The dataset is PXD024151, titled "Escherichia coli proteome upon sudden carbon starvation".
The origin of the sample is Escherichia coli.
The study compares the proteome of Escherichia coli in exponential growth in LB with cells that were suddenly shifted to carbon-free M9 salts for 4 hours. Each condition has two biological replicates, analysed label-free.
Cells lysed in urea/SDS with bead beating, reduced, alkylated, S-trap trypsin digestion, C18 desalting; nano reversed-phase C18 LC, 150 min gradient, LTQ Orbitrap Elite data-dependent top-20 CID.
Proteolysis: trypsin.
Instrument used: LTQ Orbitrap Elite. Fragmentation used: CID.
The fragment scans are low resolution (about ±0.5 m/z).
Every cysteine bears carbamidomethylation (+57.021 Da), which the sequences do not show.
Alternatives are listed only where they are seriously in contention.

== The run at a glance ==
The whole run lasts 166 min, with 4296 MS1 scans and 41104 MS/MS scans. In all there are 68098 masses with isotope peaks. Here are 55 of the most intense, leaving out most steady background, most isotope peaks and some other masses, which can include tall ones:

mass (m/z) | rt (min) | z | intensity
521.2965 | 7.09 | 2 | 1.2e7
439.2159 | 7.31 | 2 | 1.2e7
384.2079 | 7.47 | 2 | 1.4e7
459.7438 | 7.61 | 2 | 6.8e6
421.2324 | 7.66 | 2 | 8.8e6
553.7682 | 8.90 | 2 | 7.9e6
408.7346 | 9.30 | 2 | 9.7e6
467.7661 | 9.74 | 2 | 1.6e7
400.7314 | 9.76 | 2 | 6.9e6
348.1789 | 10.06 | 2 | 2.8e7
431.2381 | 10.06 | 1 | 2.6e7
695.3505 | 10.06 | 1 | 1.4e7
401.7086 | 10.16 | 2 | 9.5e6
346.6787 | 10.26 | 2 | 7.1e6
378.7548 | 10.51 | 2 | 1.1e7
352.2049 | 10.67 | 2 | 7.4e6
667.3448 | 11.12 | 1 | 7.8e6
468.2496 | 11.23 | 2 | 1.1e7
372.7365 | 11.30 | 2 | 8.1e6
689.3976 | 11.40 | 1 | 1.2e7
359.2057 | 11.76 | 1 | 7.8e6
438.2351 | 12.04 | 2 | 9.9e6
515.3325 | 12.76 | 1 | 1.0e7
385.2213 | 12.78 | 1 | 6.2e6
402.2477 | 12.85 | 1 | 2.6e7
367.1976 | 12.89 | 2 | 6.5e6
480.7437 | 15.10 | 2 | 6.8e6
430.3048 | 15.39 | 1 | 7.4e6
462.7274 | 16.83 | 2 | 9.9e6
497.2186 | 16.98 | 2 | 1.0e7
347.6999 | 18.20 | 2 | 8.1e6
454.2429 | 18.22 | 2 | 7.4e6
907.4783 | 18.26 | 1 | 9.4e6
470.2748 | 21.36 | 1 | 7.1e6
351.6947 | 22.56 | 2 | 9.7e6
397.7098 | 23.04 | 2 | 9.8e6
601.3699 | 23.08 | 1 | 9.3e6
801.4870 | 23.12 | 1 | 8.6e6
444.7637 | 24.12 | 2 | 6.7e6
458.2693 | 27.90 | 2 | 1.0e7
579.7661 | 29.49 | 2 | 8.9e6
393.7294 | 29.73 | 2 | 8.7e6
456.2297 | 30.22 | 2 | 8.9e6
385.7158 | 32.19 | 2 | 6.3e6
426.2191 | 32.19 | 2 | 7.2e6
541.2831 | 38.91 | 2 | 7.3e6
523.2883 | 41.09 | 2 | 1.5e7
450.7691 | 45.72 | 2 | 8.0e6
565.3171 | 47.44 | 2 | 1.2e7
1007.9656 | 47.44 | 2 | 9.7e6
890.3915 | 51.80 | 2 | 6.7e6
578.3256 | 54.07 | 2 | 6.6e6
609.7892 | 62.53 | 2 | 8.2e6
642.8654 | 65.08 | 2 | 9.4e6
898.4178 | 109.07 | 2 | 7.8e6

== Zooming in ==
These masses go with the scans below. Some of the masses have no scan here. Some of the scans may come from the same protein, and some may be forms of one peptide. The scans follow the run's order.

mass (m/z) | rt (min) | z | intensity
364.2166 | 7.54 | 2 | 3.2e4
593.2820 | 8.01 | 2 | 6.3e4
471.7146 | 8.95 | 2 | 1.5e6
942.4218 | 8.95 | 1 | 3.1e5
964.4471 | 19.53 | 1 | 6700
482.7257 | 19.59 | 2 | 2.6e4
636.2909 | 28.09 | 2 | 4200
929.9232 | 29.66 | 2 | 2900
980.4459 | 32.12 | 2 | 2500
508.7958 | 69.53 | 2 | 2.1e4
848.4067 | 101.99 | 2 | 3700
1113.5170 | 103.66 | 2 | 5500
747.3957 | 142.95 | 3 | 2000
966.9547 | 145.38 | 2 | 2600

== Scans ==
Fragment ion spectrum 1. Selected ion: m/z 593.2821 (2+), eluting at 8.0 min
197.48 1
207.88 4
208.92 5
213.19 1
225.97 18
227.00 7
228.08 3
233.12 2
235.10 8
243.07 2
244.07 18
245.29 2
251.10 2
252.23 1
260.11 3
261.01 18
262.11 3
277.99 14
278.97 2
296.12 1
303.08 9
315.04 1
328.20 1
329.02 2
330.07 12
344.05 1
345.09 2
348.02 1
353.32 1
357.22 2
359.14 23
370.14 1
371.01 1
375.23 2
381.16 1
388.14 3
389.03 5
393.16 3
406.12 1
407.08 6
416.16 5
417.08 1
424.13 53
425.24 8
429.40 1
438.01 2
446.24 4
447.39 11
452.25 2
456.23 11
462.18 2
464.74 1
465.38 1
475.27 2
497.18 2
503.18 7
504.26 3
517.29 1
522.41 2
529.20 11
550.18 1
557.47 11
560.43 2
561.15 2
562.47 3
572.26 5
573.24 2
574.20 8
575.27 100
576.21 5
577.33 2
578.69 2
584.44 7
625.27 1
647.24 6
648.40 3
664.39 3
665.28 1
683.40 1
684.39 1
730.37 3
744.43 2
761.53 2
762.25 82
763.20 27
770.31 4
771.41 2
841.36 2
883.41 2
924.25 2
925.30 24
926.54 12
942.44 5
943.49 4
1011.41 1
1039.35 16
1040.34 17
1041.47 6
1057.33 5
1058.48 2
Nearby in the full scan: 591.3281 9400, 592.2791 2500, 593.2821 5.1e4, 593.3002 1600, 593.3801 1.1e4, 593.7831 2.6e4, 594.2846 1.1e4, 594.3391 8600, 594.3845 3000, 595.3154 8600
Identified fragments: 261.01 y2 | 424.13 y3 | 770.31 y7 | 942.44 y9 | 244.07 b2 | 416.16 b4 | 503.18 b5 | 647.24 b7 | 762.25 b8 | 925.30 b9 | 1039.35 b10 | 243.07 y2-18 | 407.08 y3-17 | 225.97 b2-18 | 572.26 b6-18 | 388.14 a4 | 417.08 b4 M+1 | 425.24 y3 M+1 | 648.40 b7 M+1 | 763.20 b8 M+1 | 771.41 y7 M+1
Plausible peptides:
1. SRTASSGDYNK (confidence 99%)

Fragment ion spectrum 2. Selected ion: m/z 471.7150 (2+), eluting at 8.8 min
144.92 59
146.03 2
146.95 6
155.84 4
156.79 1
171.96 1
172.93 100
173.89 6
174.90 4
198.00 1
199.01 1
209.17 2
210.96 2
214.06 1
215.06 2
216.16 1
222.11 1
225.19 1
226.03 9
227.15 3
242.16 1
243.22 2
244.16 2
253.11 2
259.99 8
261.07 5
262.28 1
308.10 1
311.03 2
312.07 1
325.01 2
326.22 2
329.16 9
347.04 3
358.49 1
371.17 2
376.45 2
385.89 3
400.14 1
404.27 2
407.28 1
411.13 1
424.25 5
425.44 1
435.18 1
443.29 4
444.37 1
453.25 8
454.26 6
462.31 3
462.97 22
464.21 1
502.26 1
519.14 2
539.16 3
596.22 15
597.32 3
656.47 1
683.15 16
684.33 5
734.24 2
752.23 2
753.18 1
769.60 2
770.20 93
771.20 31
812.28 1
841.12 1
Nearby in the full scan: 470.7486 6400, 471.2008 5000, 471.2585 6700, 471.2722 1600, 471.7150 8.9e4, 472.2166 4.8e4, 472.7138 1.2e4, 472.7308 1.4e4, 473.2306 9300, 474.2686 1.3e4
Compared with scan 1, the neutral mass is about 243.13 Da lighter. The peaks in common include scan 1's y3 and y7. Moved by the same mass: scan 1's b4 to 172.93 (b2 here), b5 to 259.99 (b3 here), b8 to 519.14 (b6 here).
Identified fragments: 146.95 y1 | 424.25 y3 | 539.16 y4 | 596.22 y5 | 683.15 y6 | 770.20 y7 | 172.93 b2 | 259.99 b3 | 347.04 b4 | 519.14 b6 | 752.23 y7-18 | 329.16 b4-18 | 144.92 a2 | 425.44 y3 M+1 | 597.32 y5 M+1 | 684.33 y6 M+1 | 771.20 y7 M+1
Plausible peptides:
1. TASSGDYNK (confidence 99%)

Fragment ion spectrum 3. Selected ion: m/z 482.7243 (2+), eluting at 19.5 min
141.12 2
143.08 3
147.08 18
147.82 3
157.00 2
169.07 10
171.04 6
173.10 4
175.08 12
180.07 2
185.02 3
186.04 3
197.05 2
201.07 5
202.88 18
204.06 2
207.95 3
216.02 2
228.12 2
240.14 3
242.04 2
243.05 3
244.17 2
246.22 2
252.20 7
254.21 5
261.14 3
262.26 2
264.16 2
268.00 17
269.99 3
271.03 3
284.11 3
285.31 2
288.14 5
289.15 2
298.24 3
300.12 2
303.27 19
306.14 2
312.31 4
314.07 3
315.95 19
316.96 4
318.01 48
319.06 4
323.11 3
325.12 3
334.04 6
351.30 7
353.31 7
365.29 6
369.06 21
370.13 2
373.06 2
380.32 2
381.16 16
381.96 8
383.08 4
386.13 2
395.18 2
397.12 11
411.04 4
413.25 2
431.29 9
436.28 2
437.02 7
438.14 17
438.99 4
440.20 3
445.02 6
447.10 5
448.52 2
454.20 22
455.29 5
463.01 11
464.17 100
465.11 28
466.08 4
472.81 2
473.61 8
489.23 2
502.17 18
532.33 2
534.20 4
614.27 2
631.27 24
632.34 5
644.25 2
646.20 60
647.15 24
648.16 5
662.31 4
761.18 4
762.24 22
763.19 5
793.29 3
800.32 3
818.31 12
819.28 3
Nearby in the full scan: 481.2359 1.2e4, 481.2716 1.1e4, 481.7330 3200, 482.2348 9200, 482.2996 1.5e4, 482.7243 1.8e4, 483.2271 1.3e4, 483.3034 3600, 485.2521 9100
Identified fragments: 147.08 y1 | 303.27 y3 | 431.29 y4 | 502.17 y5 | 631.27 y6 | 762.24 y7 | 202.88 b2 | 334.04 b3 | 463.01 b4 | 534.20 b5 | 662.31 b6 | 818.31 b8 | 614.27 y6-17 | 185.02 b2-18 | 315.95 b3-18 | 445.02 b4-18 | 800.32 b8-18 | 175.08 a2 | 306.14 a3 | 473.61 parent-18^2+ | 632.34 y6 M+1 | 763.19 y7 M+1 | 819.28 b8 M+1
Plausible peptides:
1. DSMEAQGVK (confidence 90%)

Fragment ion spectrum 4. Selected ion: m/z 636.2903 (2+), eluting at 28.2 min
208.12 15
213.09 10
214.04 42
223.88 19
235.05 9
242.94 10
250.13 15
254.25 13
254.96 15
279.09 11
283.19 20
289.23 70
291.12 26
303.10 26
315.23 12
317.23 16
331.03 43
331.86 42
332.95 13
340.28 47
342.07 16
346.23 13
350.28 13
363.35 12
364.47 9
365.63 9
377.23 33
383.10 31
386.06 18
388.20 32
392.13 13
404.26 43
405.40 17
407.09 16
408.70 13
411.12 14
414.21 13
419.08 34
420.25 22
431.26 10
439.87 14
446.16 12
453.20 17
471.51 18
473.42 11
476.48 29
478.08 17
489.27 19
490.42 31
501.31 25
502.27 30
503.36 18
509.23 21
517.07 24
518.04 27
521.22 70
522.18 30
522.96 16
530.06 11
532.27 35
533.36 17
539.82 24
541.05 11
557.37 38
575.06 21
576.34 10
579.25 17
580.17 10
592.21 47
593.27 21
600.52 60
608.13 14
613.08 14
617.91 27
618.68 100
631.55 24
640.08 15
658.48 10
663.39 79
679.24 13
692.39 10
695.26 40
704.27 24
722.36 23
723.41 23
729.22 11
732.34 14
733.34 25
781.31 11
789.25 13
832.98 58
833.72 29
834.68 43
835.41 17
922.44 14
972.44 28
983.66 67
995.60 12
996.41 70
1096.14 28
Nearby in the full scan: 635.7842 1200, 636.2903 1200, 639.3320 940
Identified fragments: 289.23 y3 | 404.26 y4 | 532.27 y5 | 631.55 y6 | 732.34 y7 | 996.41 y9 | 722.36 b7-18 | 411.12 a4
Plausible peptides:
1. AGM(+15.99)YTTVQDGGR (confidence 99%)

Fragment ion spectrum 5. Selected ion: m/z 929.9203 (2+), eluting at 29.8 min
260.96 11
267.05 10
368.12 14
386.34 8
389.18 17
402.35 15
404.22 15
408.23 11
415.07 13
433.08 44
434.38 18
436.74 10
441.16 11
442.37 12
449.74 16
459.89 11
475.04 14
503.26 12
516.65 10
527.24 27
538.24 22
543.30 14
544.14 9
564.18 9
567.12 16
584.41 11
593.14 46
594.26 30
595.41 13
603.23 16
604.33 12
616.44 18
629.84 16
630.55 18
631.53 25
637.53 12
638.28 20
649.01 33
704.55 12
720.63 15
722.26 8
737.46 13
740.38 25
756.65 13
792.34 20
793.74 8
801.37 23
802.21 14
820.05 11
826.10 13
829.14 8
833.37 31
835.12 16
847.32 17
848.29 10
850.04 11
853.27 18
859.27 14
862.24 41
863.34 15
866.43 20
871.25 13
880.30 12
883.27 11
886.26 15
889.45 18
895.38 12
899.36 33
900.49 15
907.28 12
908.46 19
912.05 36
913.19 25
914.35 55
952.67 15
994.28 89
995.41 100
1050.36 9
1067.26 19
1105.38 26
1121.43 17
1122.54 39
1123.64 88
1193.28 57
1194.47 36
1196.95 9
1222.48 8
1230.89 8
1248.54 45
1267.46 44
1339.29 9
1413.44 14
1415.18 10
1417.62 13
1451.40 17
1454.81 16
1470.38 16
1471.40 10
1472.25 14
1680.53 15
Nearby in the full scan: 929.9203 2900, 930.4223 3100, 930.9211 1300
Identified fragments: 260.96 y2 | 408.23 y3 | 593.14 y5 | 792.34 y7 | 907.28 y8 | 994.28 y9 | 1122.54 y10 | 1193.28 y11 | 1413.44 y13 | 1470.38 y14 | 886.26 y17^2+ | 389.18 b4 | 503.26 b6 | 1067.26 b11 | 1451.40 b15 | 1105.38 y10-17 | 847.32 b9-18 | 1050.36 b11-17 | 1121.43 b12-17 | 1248.54 b13-18 | 638.28 a7 | 1194.47 y11 M+1 | 1471.40 y14 M+1
Plausible peptides:
1. STVTGGYAQSDAQGQM(+15.99)NK (confidence 99%)

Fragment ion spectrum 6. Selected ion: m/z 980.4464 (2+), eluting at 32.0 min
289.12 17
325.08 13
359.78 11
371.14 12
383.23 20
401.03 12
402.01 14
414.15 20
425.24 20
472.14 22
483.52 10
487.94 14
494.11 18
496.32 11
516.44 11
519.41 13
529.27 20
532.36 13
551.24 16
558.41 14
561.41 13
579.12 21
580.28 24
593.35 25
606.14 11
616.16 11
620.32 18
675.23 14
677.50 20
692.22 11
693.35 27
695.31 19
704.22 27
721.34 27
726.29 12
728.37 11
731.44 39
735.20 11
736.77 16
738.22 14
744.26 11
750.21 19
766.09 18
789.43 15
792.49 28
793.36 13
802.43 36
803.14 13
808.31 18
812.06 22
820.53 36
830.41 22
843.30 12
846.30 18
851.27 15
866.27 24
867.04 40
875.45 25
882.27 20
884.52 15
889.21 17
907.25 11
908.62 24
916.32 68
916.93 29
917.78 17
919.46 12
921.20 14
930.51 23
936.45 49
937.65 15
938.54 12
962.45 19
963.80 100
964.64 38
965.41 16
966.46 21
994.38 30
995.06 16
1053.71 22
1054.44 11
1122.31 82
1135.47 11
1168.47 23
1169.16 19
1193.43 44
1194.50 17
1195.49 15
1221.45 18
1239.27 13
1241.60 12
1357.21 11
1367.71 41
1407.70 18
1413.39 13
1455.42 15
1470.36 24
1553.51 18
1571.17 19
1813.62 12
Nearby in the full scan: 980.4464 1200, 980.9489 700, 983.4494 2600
Relative to scan 5, this peptide measures about 101.05 Da heavier. Recurring here: scan 5's y5, y7, y8, y9, y10, y11 and y13. Moved by the same mass: scan 5's b11 to 1168.47 (b12 here).
Identified fragments: 593.35 y5 | 721.34 y6 | 792.49 y7 | 907.25 y8 | 994.38 y9 | 1122.31 y10 | 1193.43 y11 | 1413.39 y13 | 966.46 b10 | 1168.47 b12 | 1367.71 b14 | 1813.62 b18 | 704.22 y6-17 | 371.14 b4-18 | 472.14 b5-18 | 529.27 b6-18 | 1221.45 b13-18 | 793.36 y7 M+1 | 1194.50 y11 M+1
Plausible peptides:
1. TSTVTGGYAQSDAQGQM(+15.99)NK (confidence 99%)

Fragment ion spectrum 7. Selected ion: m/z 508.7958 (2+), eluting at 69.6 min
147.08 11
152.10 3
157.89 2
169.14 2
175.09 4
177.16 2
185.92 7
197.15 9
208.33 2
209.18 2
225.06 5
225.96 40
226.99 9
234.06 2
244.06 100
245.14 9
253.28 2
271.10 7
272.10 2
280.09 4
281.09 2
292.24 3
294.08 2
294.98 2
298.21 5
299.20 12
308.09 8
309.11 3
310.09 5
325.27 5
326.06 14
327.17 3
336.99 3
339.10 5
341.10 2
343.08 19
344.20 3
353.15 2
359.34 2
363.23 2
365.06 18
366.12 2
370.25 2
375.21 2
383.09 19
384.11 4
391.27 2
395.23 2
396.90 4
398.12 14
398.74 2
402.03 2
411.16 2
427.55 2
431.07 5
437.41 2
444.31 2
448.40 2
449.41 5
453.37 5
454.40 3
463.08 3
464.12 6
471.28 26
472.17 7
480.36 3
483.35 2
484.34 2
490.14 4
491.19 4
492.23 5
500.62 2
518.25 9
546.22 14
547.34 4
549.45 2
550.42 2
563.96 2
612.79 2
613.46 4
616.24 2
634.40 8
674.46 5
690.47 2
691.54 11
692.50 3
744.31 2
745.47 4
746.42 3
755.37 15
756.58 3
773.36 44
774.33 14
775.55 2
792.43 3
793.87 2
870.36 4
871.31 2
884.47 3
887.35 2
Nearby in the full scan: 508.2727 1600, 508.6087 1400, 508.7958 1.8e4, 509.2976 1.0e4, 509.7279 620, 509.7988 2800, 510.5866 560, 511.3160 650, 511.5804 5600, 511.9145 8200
Identified fragments: 147.08 y1 | 244.06 y2 | 343.08 y3 | 471.28 y4 | 634.40 y5 | 691.54 y6 | 792.43 y7 | 225.06 b2 | 326.06 b3 | 383.09 b4 | 546.22 b5 | 773.36 b7 | 870.36 b8 | 225.96 y2-18 | 325.27 y3-18 | 308.09 b3-18 | 365.06 b4-18 | 755.37 b7-18 | 197.15 a2 | 298.21 a3 | 518.25 a5 | 384.11 b4 M+1 | 472.17 y4 M+1 | 547.34 b5 M+1 | 692.50 y6 M+1 | 774.33 b7 M+1 | 871.31 b8 M+1
Plausible peptides:
1. (-17.03)-QLTGYKVPK (confidence 99%)

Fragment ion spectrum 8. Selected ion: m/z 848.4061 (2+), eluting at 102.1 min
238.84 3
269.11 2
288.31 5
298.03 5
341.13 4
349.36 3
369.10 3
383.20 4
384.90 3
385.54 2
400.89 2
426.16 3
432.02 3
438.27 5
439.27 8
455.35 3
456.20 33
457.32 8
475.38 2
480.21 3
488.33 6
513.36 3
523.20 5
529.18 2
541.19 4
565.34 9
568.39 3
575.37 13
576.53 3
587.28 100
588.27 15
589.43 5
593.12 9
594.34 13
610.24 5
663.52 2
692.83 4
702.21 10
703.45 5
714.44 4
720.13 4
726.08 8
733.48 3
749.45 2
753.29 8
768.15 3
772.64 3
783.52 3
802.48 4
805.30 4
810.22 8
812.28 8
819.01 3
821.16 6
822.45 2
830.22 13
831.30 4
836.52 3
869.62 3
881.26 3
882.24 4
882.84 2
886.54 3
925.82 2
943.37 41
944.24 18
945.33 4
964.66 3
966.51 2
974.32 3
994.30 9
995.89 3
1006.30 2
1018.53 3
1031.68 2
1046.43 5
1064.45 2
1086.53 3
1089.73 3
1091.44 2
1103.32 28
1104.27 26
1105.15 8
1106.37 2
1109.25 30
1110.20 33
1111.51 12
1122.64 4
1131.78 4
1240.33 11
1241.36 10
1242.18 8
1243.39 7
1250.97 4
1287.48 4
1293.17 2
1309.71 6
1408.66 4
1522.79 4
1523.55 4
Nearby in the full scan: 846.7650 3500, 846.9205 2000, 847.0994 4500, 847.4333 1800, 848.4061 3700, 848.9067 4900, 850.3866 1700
Identified fragments: 456.20 y4 | 587.28 y5 | 702.21 y6 | 943.37 y9 | 1103.32 y10 | 369.10 b4 | 593.12 b6 | 753.29 b7 | 810.22 b8 | 881.26 b9 | 994.30 b10 | 1109.25 b11 | 1408.66 b14 | 238.84 b3-17 | 575.37 b6-18 | 1091.44 b11-18 | 565.34 a6 | 439.27 y4-17 or b5-17 | 1240.33 b12 or y11 | 457.32 y4 M+1 | 576.53 b6-18 M+1 | 588.27 y5 M+1 | 944.24 y9 M+1
Plausible peptides:
1. (-17.03)-QSGISHCGALDMPALR (confidence 99%)

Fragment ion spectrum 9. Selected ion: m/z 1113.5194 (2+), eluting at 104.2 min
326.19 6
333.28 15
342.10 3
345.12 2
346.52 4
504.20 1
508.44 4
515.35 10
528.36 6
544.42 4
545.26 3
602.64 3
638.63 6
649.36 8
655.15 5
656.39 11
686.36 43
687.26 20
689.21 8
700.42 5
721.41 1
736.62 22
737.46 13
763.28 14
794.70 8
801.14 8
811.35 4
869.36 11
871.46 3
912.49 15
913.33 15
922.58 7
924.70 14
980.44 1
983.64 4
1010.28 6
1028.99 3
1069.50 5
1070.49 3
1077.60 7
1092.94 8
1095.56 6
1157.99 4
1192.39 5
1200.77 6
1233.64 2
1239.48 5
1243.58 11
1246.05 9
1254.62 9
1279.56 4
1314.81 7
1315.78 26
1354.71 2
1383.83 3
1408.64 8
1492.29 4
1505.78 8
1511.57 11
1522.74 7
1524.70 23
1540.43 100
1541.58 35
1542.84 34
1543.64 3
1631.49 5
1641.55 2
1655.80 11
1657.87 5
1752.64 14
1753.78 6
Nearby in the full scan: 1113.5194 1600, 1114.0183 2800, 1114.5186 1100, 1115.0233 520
Identified fragments: 649.36 y6 | 922.58 y8 | 1243.58 y11 | 1655.80 y15 | 1752.64 y16 | 686.36 b6 | 912.49 b8 | 1070.49 b10 | 345.12 y3-18 | 1522.74 y14-18 | 687.26 b6 M+1 | 1753.78 y16 M+1
Plausible peptides:
1. (-17.03)-QAYKPDPEASFSWSANTSTR (confidence 99%)

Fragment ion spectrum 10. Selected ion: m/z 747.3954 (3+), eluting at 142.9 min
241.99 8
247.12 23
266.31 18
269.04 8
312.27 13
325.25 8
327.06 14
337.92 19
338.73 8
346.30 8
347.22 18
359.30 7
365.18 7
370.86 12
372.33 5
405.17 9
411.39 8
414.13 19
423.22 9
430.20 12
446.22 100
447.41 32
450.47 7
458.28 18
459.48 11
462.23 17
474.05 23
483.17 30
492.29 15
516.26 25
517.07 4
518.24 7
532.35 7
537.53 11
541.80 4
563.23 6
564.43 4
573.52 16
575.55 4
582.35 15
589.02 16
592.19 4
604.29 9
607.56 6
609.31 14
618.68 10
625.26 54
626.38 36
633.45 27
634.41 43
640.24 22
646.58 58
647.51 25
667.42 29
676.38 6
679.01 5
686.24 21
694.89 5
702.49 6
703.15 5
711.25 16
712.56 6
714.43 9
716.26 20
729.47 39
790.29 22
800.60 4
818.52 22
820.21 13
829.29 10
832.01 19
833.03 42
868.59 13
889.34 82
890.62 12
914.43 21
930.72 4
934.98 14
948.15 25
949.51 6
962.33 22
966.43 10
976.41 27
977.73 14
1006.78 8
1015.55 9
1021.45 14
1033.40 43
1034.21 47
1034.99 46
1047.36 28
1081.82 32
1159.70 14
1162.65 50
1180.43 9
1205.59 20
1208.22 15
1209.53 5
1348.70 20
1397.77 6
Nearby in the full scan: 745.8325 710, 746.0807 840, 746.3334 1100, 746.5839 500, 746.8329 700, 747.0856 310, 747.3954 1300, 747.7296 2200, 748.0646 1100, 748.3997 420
Identified fragments: 359.30 y3 | 646.58 y5 | 889.34 y7 | 976.41 y8 | 1033.40 y9 | 1180.43 y10 | 1021.45 y18^2+ | 347.22 b3 | 563.23 b5 | 634.41 b6 | 604.29 b11^2+ | 676.38 b13^2+ | 1047.36 b19^2+ | 430.20 b4-18 | 667.42 b13-18^2+ | 790.29 a8 | 647.51 y5 M+1
Plausible peptides:
1. AQFTDAAIKNFGSGWTWLVK (confidence 99%)

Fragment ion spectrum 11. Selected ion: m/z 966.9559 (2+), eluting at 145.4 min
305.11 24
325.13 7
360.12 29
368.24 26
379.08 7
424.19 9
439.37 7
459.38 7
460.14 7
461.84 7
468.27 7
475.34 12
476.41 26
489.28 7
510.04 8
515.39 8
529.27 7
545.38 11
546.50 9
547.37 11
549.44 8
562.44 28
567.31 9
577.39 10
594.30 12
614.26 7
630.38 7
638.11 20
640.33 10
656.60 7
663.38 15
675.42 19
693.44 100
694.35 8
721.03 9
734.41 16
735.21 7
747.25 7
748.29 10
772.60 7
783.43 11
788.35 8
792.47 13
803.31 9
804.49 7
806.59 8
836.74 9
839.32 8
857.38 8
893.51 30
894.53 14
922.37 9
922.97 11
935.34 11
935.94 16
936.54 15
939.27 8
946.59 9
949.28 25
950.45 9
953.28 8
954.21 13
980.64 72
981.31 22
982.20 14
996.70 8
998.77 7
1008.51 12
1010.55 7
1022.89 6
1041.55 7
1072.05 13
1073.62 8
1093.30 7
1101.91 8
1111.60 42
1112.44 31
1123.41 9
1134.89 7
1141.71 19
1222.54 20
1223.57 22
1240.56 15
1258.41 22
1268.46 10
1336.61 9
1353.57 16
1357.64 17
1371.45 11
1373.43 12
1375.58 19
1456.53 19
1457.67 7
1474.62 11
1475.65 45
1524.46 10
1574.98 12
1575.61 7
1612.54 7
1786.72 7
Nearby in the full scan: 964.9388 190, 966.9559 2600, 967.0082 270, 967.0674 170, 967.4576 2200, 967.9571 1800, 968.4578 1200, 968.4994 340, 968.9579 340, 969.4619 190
Identified fragments: 305.11 y3 | 475.34 y5 | 562.44 y6 | 693.44 y7 | 792.47 y8 | 893.51 y9 | 980.64 y10 | 1111.60 y11 | 1474.62 y14 | 360.12 b3 | 459.38 b4 | 675.42 b6 | 953.28 b8 | 1141.71 b10 | 1240.56 b11 | 1371.45 b12 | 1786.72 b17 | 545.38 y6-17 | 935.34 b8-18 | 936.54 b8-17 | 1123.41 b10-18 | 1222.54 b11-18 | 1223.57 b11-17 | 1353.57 b12-18 | 694.35 y7 M+1 | 894.53 y9 M+1 | 1112.44 y11 M+1
Plausible peptides:
1. AQCVTDFMSTVMSGLSAK (confidence 99%)

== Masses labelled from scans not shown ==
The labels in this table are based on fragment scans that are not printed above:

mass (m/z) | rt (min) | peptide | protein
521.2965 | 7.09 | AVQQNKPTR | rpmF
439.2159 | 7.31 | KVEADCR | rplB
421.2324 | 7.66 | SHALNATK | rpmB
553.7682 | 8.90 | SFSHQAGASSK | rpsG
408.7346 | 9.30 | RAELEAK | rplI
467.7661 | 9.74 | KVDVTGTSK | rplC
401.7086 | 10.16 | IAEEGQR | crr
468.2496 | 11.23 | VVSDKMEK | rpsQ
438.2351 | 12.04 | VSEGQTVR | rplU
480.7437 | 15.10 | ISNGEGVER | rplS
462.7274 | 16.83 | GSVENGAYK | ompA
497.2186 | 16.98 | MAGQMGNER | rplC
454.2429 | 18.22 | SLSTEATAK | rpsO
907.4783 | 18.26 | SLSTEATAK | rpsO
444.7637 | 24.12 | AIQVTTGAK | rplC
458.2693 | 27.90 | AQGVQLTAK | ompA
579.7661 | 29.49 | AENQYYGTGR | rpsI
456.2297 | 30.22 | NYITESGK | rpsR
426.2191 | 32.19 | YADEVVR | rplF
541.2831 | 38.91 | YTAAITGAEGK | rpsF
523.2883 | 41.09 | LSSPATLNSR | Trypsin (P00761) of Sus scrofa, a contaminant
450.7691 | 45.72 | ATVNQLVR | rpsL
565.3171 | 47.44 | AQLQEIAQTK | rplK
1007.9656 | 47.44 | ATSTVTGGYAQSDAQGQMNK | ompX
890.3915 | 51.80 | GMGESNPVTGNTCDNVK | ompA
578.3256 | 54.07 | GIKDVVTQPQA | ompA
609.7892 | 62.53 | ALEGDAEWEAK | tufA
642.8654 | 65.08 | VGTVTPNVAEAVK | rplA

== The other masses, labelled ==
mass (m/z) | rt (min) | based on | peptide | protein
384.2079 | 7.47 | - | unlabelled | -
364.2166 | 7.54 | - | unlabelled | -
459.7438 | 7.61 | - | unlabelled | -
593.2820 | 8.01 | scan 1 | SRTASSGDYNK | ompX
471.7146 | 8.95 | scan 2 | TASSGDYNK | ompX
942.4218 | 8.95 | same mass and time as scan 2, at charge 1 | TASSGDYNK | ompX
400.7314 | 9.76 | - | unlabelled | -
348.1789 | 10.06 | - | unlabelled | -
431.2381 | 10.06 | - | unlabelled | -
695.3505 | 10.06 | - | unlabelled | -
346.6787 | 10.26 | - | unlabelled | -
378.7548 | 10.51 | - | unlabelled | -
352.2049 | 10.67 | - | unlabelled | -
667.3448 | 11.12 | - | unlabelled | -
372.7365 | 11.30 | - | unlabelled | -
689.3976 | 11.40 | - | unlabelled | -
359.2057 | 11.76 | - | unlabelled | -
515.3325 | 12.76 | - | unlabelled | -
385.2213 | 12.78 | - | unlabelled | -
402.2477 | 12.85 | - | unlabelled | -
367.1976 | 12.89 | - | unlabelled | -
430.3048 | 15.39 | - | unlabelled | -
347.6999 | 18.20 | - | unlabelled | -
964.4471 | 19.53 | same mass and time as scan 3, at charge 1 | DSMEAQGVK | pxpC
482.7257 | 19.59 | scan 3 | DSMEAQGVK | pxpC
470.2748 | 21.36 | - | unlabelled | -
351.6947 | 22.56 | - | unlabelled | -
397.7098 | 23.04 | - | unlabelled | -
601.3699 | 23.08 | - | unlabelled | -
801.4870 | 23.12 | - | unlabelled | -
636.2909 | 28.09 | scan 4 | AGM(+15.99)YTTVQDGGR | pxpC
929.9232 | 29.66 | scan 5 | STVTGGYAQSDAQGQM(+15.99)NK | ompX
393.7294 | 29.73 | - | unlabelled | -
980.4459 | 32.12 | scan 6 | TSTVTGGYAQSDAQGQM(+15.99)NK | ompX
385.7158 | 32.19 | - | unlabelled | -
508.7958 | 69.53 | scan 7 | (-17.03)-QLTGYKVPK | fadD
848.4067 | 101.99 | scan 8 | (-17.03)-QSGISHCGALDMPALR | pxpC
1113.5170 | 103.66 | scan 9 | (-17.03)-QAYKPDPEASFSWSANTSTR | yjbD
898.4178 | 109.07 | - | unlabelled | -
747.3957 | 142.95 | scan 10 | AQFTDAAIKNFGSGWTWLVK | sodB
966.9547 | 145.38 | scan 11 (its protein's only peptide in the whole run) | AQCVTDFMSTVMSGLSAK | bdcR (rests on one peptide)

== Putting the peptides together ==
- Scans 1, 2, 5 and 6: 4 peptides of Outer membrane protein X (ompX, P0A919). These scans cover residues 25-43 and 72-82 of its 171 residues.
- Scans 3, 4 and 8: 3 peptides of 5-oxoprolinase subunit C (pxpC, P75745). These scans cover residues 7-18, 23-38 and 158-166 of its 310 residues.